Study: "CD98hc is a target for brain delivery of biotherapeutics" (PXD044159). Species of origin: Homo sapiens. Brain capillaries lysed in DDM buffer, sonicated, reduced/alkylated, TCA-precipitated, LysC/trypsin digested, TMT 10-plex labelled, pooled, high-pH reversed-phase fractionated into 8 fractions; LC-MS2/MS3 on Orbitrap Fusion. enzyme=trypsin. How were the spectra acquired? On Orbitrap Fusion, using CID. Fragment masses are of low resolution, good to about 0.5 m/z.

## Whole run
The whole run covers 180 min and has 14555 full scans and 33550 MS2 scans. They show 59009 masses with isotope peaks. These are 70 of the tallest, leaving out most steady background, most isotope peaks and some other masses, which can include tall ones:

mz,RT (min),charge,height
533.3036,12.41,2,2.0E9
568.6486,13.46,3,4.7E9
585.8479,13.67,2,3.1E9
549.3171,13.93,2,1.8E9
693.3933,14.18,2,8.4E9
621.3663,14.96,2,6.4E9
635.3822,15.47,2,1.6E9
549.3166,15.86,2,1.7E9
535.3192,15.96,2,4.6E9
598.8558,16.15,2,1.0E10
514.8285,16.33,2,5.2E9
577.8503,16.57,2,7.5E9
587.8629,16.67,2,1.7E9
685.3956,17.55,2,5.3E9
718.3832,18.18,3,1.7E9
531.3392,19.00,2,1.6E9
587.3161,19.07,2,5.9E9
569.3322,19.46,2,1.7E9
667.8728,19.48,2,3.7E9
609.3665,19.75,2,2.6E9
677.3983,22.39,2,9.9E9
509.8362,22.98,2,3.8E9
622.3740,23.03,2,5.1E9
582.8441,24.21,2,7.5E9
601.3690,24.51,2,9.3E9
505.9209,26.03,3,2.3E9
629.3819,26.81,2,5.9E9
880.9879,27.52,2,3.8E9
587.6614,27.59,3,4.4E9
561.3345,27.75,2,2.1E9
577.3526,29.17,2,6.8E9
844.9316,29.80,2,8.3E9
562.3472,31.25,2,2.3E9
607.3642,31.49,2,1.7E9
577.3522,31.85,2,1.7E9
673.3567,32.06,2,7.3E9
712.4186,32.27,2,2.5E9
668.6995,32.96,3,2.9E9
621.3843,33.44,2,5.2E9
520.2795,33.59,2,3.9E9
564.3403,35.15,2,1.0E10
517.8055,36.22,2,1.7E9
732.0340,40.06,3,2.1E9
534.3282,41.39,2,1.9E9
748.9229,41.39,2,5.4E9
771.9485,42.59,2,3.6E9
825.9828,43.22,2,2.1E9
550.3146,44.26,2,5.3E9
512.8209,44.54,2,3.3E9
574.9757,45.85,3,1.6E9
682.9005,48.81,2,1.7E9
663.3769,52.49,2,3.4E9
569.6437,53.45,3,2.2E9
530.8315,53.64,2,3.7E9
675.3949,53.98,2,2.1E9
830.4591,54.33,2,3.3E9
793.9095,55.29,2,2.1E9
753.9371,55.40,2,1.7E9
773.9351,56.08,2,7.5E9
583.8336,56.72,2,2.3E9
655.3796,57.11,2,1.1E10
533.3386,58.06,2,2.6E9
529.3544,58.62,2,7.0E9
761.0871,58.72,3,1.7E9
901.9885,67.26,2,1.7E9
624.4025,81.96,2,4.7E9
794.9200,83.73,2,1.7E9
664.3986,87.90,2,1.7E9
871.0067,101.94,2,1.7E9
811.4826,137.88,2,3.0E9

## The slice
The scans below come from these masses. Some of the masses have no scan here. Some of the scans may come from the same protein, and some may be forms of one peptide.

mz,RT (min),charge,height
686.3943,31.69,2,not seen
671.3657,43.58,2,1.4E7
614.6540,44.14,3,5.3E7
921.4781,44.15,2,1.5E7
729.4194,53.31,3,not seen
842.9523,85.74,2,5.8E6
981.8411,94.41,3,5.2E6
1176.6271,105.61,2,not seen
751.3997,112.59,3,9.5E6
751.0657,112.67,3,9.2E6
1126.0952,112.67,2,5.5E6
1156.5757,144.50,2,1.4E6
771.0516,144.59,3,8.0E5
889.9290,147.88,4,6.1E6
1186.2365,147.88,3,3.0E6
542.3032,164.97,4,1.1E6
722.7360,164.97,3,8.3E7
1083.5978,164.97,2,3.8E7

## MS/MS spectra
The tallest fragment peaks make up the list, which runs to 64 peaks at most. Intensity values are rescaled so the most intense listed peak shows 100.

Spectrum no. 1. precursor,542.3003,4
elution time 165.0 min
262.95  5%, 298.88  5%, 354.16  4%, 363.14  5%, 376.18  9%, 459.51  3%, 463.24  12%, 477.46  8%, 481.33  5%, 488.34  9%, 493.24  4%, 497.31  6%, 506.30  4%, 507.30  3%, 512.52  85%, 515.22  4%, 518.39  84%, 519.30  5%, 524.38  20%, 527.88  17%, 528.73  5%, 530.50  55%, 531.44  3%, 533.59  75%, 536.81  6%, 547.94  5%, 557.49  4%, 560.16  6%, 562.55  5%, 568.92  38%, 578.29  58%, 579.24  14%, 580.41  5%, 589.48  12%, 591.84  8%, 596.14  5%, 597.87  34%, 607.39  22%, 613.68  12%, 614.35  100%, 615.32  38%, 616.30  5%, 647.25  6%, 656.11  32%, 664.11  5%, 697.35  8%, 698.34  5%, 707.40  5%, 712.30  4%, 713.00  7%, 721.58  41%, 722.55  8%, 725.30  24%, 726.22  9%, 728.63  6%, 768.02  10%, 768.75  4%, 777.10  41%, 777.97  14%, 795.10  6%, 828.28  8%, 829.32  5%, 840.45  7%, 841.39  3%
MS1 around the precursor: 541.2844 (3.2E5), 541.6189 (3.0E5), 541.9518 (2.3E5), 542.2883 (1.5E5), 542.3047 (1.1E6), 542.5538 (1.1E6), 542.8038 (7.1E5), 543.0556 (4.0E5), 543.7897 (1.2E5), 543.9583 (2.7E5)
First choice: [TMT6plex]-ALTVPELTQQMFDSK[TMT6plex]
Posterior probability: 0.99
Protein: Tubulin beta-2A chain (TUBB2A, Q13885) (or a close relative)
Interpreted peaks: b4 at 614.35 | y3 at 578.29 | b11(2+) at 721.58 | y11(2+) at 777.10 | b4 13C at 615.32 | b10(2+) at 656.11 | y4 at 725.30 | y8(2+) at 607.39 | b8(2+) at 527.88 | y3 13C at 579.24 | y2 at 463.24 | y11-18(2+) at 768.02 | y4 13C at 726.22 | y1 at 376.18 | b9(2+) at 591.84 | b6 at 840.45 | b3-18 at 497.31 | b3 at 515.22 | b6 13C at 841.39

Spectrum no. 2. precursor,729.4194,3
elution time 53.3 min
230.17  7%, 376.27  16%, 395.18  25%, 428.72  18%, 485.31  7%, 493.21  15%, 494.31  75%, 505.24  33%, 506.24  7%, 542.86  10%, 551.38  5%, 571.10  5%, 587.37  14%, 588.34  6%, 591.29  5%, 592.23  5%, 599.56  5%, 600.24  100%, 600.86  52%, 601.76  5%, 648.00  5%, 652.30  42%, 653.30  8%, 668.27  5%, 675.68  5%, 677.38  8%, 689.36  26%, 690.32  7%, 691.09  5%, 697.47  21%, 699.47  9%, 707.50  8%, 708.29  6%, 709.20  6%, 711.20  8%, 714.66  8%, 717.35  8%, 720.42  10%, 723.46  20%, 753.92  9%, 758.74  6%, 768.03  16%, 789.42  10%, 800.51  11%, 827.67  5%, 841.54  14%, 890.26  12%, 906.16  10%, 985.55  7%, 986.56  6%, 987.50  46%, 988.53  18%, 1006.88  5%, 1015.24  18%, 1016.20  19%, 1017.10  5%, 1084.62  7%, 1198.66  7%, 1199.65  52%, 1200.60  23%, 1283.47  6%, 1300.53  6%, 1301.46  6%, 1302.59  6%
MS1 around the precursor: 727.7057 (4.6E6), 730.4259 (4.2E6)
First choice: [TMT6plex]-K[TMT6plex]PATEVDPTHFEK[TMT6plex]
Posterior probability: 0.99
Protein: Tyrosine-protein kinase JAK1 (JAK1, P23458)
Interpreted peaks: b7(2+) at 600.24 | y6(2+) at 494.31 | b7 at 1199.65 | y6 at 987.50 | y3 at 652.30 | y2 at 505.24 | y4(2+) or y8-18(3+) at 395.18 | b7 13C at 1200.60 | p-18(3+) at 723.46 | b4(2+) at 428.72 | y6 13C at 988.53 | y1 at 376.27 | b10(2+) at 768.03 | b5(2+) at 493.21 | b11(2+) at 841.54 | b1 at 587.37 | y12(2+) at 800.51 | y4 at 789.42 | b12(2+) at 906.16 | b6(2+) or y7-18(2+) at 542.86 | b9(2+) at 699.47 | y10-18(2+) at 707.50 | y3 13C at 653.30 | b5 at 985.55 | y6-18(2+) at 485.31 | b6 at 1084.62 | y2 13C at 506.24 | b1 13C at 588.34 | b7-18(2+) at 591.29

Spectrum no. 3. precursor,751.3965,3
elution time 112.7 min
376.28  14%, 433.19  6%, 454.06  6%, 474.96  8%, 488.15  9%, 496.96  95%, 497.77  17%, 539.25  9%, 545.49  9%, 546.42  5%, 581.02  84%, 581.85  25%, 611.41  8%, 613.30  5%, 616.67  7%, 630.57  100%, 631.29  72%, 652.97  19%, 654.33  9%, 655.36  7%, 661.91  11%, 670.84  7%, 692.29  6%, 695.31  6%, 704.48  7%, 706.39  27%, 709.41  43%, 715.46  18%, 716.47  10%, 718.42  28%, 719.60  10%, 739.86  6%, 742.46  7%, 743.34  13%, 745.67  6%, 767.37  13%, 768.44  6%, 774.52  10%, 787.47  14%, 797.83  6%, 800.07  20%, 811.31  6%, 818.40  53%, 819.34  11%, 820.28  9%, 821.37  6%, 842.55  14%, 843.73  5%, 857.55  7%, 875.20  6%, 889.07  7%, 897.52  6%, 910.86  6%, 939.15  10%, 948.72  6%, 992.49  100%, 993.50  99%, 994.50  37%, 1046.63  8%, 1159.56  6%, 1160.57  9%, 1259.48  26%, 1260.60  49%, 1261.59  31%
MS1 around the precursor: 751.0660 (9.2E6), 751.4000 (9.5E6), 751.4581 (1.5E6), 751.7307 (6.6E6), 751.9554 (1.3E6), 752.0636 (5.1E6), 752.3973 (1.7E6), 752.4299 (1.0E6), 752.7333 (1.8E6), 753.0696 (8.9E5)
First choice: [TMT6plex]-MAPYQ[Deamidated]GPDAVPGALDYK[TMT6plex]
Posterior probability: 0.90
Protein: Alpha-actinin-4 (ACTN4, O43707)
Interpreted peaks: y7 at 992.49 | y7(2+) at 496.96 | b10(2+) at 631.29 | b10 at 1260.60 | b10 13C at 1261.59 | b14(2+) at 800.07 | y1 at 376.28 | b13(2+) at 743.34 | y4 at 767.37 | b16(2+) at 939.15 | y3 at 654.33 | y2 at 539.25 | b15(2+) at 857.55 | y4 13C at 768.44 | b4 at 692.29 | y15(2+) at 910.86

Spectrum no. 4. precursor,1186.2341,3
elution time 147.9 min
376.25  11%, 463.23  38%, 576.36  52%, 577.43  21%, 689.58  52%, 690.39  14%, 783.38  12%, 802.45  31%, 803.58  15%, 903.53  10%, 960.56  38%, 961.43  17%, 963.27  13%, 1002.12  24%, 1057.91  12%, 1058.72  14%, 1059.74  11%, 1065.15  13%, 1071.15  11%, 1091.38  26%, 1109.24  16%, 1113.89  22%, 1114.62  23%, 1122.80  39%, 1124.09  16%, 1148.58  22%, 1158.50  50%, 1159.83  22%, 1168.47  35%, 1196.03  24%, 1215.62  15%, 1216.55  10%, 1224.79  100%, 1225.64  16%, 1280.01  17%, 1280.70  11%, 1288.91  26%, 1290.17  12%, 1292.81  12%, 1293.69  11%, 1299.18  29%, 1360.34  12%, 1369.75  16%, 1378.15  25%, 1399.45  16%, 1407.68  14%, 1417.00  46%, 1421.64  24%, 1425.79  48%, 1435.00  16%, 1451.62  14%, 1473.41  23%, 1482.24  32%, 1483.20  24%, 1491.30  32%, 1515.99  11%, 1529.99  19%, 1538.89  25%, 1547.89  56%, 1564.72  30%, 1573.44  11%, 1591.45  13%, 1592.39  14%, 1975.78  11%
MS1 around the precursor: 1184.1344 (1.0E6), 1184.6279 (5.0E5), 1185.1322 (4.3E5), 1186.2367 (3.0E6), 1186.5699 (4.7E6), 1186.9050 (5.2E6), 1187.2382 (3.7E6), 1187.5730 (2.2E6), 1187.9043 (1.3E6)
First choice: ESESC[Carbamidomethyl]DC[Carbamidomethyl]LQGFQLTHSLGGGTGSGMGTLLISK[TMT6plex]
Posterior probability: 0.99
Protein: Tubulin beta-2A chain (TUBB2A, Q13885) (or a close relative)
Interpreted peaks: y23(2+) at 1224.79 | b30(2+) at 1547.89 | y4 at 689.58 | y3 at 576.36 | y21(2+) at 1122.80 | y2 at 463.23 | y7 at 960.56 | b29-18(2+) at 1482.24 | b29(2+) at 1491.30 | y5 at 802.45 | y15 at 1564.72 | b25(2+) at 1299.18 | b9-18 at 1091.38 | y24(2+) at 1288.91 | b27(2+) at 1378.15 | y19(2+) at 1002.12 | y22(2+) or b23-18(2+) at 1196.03 | y9 at 1148.58 | y3 13C at 577.43 | y7 13C at 961.43 | b28(2+) at 1435.00 | b9 at 1109.24 | b21-18(2+) at 1124.09 | y23-18(2+) at 1215.62 | y5 13C at 803.58 | y20(2+) at 1058.72 | y4 13C at 690.39 | b31(2+) at 1591.45 | b8-18 at 963.27 | y11 at 1292.81 | b25-18(2+) at 1290.17 | y1 at 376.25 | y11 13C at 1293.69 | b17-17 at 1975.78 | y29(3+) at 1071.15 | y6 at 903.53

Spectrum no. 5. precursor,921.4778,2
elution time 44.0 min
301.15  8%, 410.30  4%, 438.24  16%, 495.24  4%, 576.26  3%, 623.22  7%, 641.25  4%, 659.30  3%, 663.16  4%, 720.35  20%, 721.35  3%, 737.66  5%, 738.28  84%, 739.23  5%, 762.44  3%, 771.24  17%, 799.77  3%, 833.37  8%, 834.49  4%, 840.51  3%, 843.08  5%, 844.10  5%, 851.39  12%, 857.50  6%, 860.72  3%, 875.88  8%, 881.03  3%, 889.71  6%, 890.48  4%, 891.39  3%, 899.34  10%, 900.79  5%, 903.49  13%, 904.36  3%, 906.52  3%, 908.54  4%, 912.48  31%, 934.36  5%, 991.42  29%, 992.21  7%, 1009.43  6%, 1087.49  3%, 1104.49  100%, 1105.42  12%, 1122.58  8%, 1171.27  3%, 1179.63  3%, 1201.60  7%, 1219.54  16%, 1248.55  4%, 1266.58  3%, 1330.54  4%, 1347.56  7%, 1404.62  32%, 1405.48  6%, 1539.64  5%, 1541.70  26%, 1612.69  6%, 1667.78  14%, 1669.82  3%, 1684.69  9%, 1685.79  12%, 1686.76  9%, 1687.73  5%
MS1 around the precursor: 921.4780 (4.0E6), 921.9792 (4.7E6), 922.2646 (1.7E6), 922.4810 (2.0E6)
First choice: [TMT6plex]-AHGQDLGTLGSC[Carbamidomethyl]LQR
Posterior probability: 0.99
Protein: Collagen alpha-3(IV) chain (COL4A3, Q01955)
Interpreted peaks: y10 at 1104.49 | b5 at 738.28 | y13 at 1404.62 | p-18(2+) at 912.48 | y9 at 991.42 | y14 at 1541.70 | b5-18 or y6 at 720.35 | y14(2+) at 771.24 | b2 at 438.24 | y11 at 1219.54 | b14 at 1667.78 | b6 at 851.39 | y10 13C at 1105.42 | b9 at 1122.58 | b1 at 301.15 | y12 at 1347.56 | y11-18 at 1201.60 | b4 at 623.22 | y13 13C at 1405.48 | b8 at 1009.43 | y8 at 934.36 | b13 at 1539.64 | b5 13C at 739.23 | b7 at 908.54 | y5 at 663.16 | b11-18 at 1248.55 | b3 at 495.24 | a2 at 410.30 | y12-17 at 1330.54 | b11 at 1266.58 | b10 at 1179.63 | y4 at 576.26 | y10-17 at 1087.49

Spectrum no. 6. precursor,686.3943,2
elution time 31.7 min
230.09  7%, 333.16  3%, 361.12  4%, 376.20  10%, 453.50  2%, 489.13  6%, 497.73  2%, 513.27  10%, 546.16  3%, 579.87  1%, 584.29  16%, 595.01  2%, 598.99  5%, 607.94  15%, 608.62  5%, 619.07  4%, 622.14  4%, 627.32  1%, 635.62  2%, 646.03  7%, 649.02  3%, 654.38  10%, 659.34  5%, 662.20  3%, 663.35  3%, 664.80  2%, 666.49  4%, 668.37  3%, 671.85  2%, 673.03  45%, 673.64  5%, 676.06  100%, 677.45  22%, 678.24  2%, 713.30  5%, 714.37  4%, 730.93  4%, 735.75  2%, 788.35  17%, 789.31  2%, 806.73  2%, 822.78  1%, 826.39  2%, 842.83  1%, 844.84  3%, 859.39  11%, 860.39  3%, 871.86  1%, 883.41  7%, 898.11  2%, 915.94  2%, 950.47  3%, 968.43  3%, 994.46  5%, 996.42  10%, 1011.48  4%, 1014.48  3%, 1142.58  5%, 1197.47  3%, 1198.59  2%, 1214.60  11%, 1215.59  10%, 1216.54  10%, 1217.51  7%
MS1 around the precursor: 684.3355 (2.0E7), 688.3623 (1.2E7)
First choice: [TMT6plex]-MQGLEAHK[TMT6plex]
Posterior probability: 0.99
Protein: Tricarboxylate transport protein, mitochondrial (SLC25A1, P53007)
Interpreted peaks: p-18(2+) at 677.45 | b5 at 788.35 | y3 at 584.29 | b6 at 859.39 | b7 at 996.42 | y1 at 376.20 | y2 at 513.27 | y6 at 883.41 | b2 at 489.13 | y7-17 at 994.46 | y4 at 713.30 | b4 at 659.34 | b1 at 361.12 | y7 at 1011.48 | a1 at 333.16 | a7 at 968.43 | b3 at 546.16 | b6 13C at 860.39 | b5 13C at 789.31

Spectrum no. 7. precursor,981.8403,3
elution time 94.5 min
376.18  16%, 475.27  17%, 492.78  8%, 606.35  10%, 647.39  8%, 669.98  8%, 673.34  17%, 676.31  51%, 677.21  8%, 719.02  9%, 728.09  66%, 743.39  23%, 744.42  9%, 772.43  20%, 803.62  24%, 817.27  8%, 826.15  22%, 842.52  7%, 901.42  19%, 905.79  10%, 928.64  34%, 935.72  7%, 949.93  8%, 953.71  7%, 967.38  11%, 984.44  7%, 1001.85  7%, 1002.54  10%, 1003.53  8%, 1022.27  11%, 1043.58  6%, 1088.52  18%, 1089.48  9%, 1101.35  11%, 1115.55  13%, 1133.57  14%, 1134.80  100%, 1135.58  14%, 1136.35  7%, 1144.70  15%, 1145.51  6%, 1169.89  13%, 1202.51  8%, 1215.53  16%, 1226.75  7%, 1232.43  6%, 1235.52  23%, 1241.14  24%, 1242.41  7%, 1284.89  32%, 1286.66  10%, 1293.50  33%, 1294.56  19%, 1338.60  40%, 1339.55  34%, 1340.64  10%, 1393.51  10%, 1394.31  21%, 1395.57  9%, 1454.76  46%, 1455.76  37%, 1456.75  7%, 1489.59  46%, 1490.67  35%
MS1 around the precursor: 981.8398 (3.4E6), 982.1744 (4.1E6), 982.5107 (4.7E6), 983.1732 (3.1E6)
First choice: [TMT6plex]-SQEVVETMC[Carbamidomethyl]PVPAAATSNVHMVK[TMT6plex]
Posterior probability: 0.99
Protein: KN motif and ankyrin repeat domain-containing protein 2 (KANK2, Q63ZY3)
Interpreted peaks: y12(2+) at 728.09 | b11 at 1489.59 | y12 at 1454.76 | y12 13C at 1455.76 | b11 13C at 1490.67 | b9 at 1293.50 | b22(2+) at 1284.89 | y21-18(2+) at 1241.14 | b21(2+) at 1235.52 | y4 at 743.39 | y14(2+) at 826.15 | b5 at 772.43 | b6 at 901.42 | b9 13C at 1294.56 | b4 at 673.34 | y2 at 475.27 | y1 at 376.18 | y9 at 1215.53 | y8 at 1144.70 | b8 at 1133.57 | b8-18 at 1115.55 | b20(2+) at 1169.89 | y17(2+) at 1022.27 | b19(2+) at 1101.35 | y3 at 606.35 | b7 at 1002.54 | y10 at 1286.66 | y15(2+) at 905.79 | b9(2+) at 647.39 | b7 13C at 1003.53 | b7-18 at 984.44 | y5 at 842.52 | y8 13C at 1145.51 | y7 at 1043.58

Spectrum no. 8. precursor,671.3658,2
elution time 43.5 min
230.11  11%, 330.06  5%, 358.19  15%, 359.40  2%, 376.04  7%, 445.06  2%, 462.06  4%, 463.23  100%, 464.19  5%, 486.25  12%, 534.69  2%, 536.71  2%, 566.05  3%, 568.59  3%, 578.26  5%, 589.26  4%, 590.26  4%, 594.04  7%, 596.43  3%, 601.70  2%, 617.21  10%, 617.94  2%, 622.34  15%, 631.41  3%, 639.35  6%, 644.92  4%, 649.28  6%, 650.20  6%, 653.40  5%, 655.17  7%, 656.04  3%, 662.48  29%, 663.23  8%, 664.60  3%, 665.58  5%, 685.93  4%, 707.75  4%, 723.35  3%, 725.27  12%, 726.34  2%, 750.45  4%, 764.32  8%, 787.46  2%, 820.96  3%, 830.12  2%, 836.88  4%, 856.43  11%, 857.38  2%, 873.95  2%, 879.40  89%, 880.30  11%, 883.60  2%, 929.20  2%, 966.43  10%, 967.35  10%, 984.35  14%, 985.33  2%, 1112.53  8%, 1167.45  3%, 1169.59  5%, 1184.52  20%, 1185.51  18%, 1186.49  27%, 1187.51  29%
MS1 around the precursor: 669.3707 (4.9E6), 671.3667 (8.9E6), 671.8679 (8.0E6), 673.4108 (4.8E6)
Against scan 1, this peptide measures about 824.46 Da lighter. Shared peaks include scan 1's y2, y3 and y4.
First choice: [TMT6plex]-QQMFDSK[TMT6plex]
Posterior probability: 0.99
Protein: Tubulin beta-2A chain (TUBB2A, Q13885) (or a close relative)
Interpreted peaks: y2 at 463.23 | b5 at 879.40 | p-18(2+) at 662.48 | b1 at 358.19 | y6 at 984.35 | b2 at 486.25 | y4 at 725.27 | b5 13C at 880.30 | y5 at 856.43 | b3 at 617.21 | b6 at 966.43 | b4 at 764.32 | y2 13C at 464.19 | y3 at 578.26 | a3 at 589.26 | y4 13C at 726.34 | y6 13C at 985.33 | y5 13C at 857.38

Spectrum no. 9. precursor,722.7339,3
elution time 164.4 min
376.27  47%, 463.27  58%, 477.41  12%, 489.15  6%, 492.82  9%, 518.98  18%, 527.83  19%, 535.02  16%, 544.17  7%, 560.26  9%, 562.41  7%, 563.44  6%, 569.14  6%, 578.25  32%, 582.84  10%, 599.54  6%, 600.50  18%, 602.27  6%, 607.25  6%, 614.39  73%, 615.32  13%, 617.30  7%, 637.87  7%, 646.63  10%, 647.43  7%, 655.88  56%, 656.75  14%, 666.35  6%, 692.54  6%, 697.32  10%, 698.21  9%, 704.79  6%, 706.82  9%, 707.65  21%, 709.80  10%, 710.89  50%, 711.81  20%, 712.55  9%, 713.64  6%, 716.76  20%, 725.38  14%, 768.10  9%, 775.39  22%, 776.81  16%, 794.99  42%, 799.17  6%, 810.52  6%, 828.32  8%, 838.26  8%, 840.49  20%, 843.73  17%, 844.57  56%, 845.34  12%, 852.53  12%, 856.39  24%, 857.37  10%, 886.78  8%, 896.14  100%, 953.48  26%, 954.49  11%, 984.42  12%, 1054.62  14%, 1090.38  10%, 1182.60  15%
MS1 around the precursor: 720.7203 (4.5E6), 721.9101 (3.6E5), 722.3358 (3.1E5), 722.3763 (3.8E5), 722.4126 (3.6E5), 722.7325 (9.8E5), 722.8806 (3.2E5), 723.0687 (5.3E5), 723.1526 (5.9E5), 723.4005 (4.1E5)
The same neutral mass as scan 1, in a different charge state. The peaks in common include that scan's b8(2+), b10(2+), y1, y2, y3, y4, y8(2+) and y11(2+).
First choice: [TMT6plex]-ALTVPELTQQMFDSK[TMT6plex]
Posterior probability: 0.99
Protein: Tubulin beta-2A chain (TUBB2A, Q13885) (or a close relative)
Interpreted peaks: b14(2+) at 896.14 | b4 at 614.39 | y2 at 463.27 | b10(2+) at 655.88 | y1 at 376.27 | b12(2+) at 794.99 | y3 at 578.25 | b7 at 953.48 | y5 at 856.39 | b6 at 840.49 | p-18(3+) at 716.76 | b8(2+) at 527.83 | b8-18(2+) at 518.98 | y11(2+) at 776.81 | b9 at 1182.60 | b8 at 1054.62 | y4 at 725.38 | b4 13C at 615.32 | b13(2+) at 852.53 | y6 at 984.42 | b7(2+) at 477.41 | b7 13C at 954.49 | b9-18(2+) at 582.84 | y5 13C at 857.37 | b11-18(2+) at 712.55 | y6(2+) at 492.82 | y3-18 at 560.26 | y8(2+) at 607.25

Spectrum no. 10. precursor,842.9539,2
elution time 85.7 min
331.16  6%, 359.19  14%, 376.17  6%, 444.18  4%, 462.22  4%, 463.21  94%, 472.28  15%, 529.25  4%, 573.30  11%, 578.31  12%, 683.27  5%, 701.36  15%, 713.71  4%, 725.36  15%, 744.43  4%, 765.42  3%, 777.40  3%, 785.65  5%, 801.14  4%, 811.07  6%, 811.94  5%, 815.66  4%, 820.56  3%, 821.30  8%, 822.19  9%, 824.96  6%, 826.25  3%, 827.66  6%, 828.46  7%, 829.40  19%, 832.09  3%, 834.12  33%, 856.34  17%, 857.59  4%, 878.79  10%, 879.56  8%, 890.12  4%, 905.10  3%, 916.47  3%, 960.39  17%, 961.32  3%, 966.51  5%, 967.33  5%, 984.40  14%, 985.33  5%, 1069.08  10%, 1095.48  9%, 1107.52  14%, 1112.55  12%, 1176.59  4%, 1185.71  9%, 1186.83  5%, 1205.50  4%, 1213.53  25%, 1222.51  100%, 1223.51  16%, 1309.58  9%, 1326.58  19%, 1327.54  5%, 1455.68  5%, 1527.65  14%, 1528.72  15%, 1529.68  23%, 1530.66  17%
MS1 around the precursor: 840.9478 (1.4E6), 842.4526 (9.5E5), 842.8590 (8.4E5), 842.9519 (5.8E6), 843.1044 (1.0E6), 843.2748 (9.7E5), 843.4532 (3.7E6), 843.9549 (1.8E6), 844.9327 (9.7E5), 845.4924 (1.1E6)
Relative to scan 8, this peptide measures about 343.18 Da heavier. The peaks in common include scan 8's y2, y3, y4, y5 and y6. Shifted by that mass: scan 8's b1 to 701.36 (b4 here), b2 to 829.40 (b5 here), b3 to 960.39 (b6 here), b4 to 1107.52 (b7 here), b5 to 1222.51 (b8 here).
First choice: [TMT6plex]-ELTQQMFDSK[TMT6plex]
Posterior probability: 0.99
Protein: Tubulin beta-2A chain (TUBB2A, Q13885) (or a close relative)
Interpreted peaks: b8 at 1222.51 | y2 at 463.21 | p-18(2+) at 834.12 | y8 at 1213.53 | y9 at 1326.58 | b5 at 829.40 | b6 at 960.39 | y5 at 856.34 | b8 13C at 1223.51 | y4 at 725.36 | b2 at 472.28 | b4 at 701.36 | y6 at 984.40 | b7 at 1107.52 | b1 at 359.19 | y3 at 578.31 | y7 at 1112.55 | b3 at 573.30 | b9 at 1309.58 | y7-17 at 1095.48 | y1 at 376.17 | a1 at 331.16 | y6-17 at 967.33 | y6 13C at 985.33 | y9 13C at 1327.54 | b4-18 at 683.27 | y6-18 at 966.51 | b8-17 at 1205.50 | a2 at 444.18 | b6 13C at 961.32

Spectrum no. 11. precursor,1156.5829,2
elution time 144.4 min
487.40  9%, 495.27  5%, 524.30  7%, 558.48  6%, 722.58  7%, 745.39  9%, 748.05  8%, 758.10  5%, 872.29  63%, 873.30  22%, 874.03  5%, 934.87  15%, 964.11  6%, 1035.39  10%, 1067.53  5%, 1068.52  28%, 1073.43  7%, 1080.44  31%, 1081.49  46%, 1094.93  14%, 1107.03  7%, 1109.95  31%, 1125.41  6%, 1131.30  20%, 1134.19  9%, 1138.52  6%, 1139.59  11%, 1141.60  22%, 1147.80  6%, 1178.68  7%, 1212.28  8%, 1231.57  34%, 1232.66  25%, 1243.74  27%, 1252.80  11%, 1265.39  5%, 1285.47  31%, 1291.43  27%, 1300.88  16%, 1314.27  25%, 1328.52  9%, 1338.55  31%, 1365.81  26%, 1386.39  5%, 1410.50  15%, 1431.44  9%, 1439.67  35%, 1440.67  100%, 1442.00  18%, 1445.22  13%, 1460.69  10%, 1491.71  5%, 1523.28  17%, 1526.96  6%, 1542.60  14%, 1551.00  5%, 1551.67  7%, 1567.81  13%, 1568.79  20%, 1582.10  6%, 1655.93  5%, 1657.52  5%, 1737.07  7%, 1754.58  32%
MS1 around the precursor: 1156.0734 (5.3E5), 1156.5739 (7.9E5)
First choice: [TMT6plex]-AQEWQPVYPMSQLSFDR as its M+1 isotope
Posterior probability: 0.55
Could also be: something unlisted (confidence 0.45)
Protein: Tyrosine-protein kinase JAK1 (JAK1, P23458), if the peptide is right
Interpreted peaks: b5 at 872.29 | y12 at 1439.67 | b8 at 1231.57 | y9 at 1080.44 | b7 at 1068.52 | b8 13C at 1232.66 | b5 13C at 873.30 | y13 at 1567.81 | b9 at 1328.52 | y4 at 524.30

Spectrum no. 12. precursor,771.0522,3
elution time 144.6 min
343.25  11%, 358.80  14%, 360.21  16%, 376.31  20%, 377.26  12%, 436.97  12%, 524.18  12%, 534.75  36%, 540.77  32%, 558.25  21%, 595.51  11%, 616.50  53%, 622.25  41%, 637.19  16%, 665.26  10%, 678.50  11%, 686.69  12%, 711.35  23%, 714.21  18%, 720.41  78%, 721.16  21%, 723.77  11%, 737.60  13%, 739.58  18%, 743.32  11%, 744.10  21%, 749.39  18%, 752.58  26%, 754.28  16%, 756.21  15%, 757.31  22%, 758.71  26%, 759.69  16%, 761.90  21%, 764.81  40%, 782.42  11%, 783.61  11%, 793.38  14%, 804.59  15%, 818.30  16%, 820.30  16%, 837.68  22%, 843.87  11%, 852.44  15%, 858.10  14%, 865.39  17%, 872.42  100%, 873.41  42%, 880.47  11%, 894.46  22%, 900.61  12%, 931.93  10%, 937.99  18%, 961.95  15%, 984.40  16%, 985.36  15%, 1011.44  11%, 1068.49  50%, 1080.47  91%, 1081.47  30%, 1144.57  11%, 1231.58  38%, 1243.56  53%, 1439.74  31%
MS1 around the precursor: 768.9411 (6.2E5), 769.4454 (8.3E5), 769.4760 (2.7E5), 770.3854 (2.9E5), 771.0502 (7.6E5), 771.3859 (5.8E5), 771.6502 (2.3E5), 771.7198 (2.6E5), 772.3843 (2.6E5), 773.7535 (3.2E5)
First choice: [TMT6plex]-AQEWQPVYPMSQLSFDR
Posterior probability: 0.99
Protein: Tyrosine-protein kinase JAK1 (JAK1, P23458)
Interpreted peaks: b5 at 872.42 | y9 at 1080.47 | y12(2+) at 720.41 | y10 at 1243.56 | b8(2+) at 616.50 | b7 at 1068.49 | b5 13C at 873.41 | y10(2+) at 622.25 | b8 at 1231.58 | b7(2+) at 534.75 | y9(2+) at 540.77 | y12 at 1439.74 | y9 13C at 1081.47 | y12-18(2+) at 711.35 | b13(2+) at 894.46 | b3 at 558.25 | b14(2+) at 937.99 | y5 at 637.19 | y7 at 852.44 | y4 at 524.18 | b15(2+) at 1011.44 | b9(2+) at 665.26

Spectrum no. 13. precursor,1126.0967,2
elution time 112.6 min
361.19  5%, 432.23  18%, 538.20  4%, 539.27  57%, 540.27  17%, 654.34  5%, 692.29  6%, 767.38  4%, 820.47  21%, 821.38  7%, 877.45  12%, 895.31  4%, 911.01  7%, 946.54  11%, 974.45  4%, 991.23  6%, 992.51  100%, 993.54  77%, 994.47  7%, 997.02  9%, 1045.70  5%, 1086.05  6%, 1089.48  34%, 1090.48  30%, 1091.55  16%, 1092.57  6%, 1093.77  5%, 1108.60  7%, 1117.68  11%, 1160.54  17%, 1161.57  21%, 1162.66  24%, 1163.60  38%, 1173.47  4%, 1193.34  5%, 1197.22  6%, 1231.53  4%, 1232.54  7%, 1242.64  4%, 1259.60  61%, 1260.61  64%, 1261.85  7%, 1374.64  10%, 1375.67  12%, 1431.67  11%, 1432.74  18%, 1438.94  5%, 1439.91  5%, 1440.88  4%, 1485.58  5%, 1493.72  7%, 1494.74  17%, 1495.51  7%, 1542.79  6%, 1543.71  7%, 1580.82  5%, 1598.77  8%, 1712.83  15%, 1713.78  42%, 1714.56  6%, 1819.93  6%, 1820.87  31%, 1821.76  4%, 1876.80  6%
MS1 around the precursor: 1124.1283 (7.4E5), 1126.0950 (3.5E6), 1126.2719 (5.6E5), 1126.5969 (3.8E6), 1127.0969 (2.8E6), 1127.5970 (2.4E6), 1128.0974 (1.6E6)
Relative to scan 3, the neutral mass is about 0.99 Da lighter. Shared peaks include scan 3's b4, y2, y3, y4 and y7.
First choice: [TMT6plex]-MAPYQGPDAVPGALDYK[TMT6plex]
Posterior probability: 0.99
Protein: Alpha-actinin-4 (ACTN4, O43707)
Interpreted peaks: y7 at 992.51 | y7 13C at 993.54 | y10-17 at 1260.61 | b10 at 1259.60 | y2 at 539.27 | b8 at 1089.48 | y9 at 1162.66 | b5 or y5-18 at 820.47 | b2 at 432.23 | b9 at 1160.54 | y2 13C at 540.27 | b15 at 1712.83 | b6 at 877.45 | y12 at 1431.67 | y11 at 1374.64 | y13-17 13C at 1543.71 | b4 at 692.29 | y15 at 1819.93 | y13-17 at 1542.79 | b1 at 361.19 | b14-17 at 1580.82 | y3 at 654.34 | y4 at 767.38 | b7 at 974.45 | b10-17 at 1242.64 | a10 at 1231.53

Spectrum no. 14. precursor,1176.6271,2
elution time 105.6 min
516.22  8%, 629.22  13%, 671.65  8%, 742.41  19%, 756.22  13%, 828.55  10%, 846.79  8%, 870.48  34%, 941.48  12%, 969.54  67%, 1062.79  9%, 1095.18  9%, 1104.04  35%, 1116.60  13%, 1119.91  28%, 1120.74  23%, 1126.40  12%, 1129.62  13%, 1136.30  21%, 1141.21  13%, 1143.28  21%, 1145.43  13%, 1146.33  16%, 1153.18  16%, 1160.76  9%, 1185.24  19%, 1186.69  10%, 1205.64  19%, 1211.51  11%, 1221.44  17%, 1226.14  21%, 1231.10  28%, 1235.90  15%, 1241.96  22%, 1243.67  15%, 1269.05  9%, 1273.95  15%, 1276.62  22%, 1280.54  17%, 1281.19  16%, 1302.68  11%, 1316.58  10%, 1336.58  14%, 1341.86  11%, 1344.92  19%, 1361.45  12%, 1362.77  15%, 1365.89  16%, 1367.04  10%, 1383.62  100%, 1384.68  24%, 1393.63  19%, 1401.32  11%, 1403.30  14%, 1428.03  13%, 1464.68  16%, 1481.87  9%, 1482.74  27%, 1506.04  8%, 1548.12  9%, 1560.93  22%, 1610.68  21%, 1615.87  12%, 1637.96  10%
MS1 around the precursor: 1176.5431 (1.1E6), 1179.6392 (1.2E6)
First choice: [TMT6plex]-QGTLIQVPSSAGEVGC[Carbamidomethyl]YK[TMT6plex]
Posterior probability: 0.90
Protein: Reversion-inducing cysteine-rich protein with Kazal motifs (RECK, O95980)
Interpreted peaks: y11 at 1383.62 | b7 at 969.54 | b6 at 870.48 | y12 at 1482.74 | y11 13C at 1384.68 | y13 at 1610.68 | b5 at 742.41 | y12-18 at 1464.68 | y4 at 756.22 | b4 at 629.22 | a7 at 941.48 | b3 at 516.22

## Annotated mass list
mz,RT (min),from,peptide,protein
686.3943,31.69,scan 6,[TMT6plex]-MQGLEAHK[TMT6plex],SLC25A1
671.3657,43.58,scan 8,[TMT6plex]-QQMFDSK[TMT6plex],TUBB2A (or a close relative)
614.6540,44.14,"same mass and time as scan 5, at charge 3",[TMT6plex]-AHGQDLGTLGSC[Carbamidomethyl]LQR,COL4A3
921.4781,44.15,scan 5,[TMT6plex]-AHGQDLGTLGSC[Carbamidomethyl]LQR,COL4A3
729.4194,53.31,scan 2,[TMT6plex]-K[TMT6plex]PATEVDPTHFEK[TMT6plex],JAK1
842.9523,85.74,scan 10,[TMT6plex]-ELTQQMFDSK[TMT6plex],TUBB2A (or a close relative)
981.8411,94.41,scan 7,[TMT6plex]-SQEVVETMC[Carbamidomethyl]PVPAAATSNVHMVK[TMT6plex],KANK2
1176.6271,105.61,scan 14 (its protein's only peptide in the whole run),[TMT6plex]-QGTLIQVPSSAGEVGC[Carbamidomethyl]YK[TMT6plex],RECK (rests on one peptide)
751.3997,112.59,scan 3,[TMT6plex]-MAPYQ[Deamidated]GPDAVPGALDYK[TMT6plex],ACTN4
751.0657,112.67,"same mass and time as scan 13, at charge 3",[TMT6plex]-MAPYQGPDAVPGALDYK[TMT6plex],ACTN4
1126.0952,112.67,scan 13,[TMT6plex]-MAPYQGPDAVPGALDYK[TMT6plex],ACTN4
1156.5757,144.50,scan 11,[TMT6plex]-AQEWQPVYPMSQLSFDR as its M+1 isotope (uncertain),"JAK1, if the peptide is right"
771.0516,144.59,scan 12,[TMT6plex]-AQEWQPVYPMSQLSFDR,JAK1
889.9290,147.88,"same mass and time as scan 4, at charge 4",ESESC[Carbamidomethyl]DC[Carbamidomethyl]LQGFQLTHSLGGGTGSGMGTLLISK[TMT6plex],TUBB2A (or a close relative)
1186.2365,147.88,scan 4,ESESC[Carbamidomethyl]DC[Carbamidomethyl]LQGFQLTHSLGGGTGSGMGTLLISK[TMT6plex],TUBB2A (or a close relative)
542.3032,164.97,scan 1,[TMT6plex]-ALTVPELTQQMFDSK[TMT6plex],TUBB2A (or a close relative)
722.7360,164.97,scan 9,[TMT6plex]-ALTVPELTQQMFDSK[TMT6plex],TUBB2A (or a close relative)
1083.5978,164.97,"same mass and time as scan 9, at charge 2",[TMT6plex]-ALTVPELTQQMFDSK[TMT6plex],TUBB2A (or a close relative)

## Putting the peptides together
- Scans 1, 4, 8, 9 and 10: 4 peptides of Tubulin beta-2A chain (TUBB2A, Q13885). These scans cover residues 123-154 and 283-297 of its 445 residues. Each could also come from a close relative.
- Scans 2 and 12: 2 peptides of Tyrosine-protein kinase JAK1 (JAK1, P23458). These scans cover residues 561-577 and 860-872 of its 1154 residues. Scan 11 may belong here too.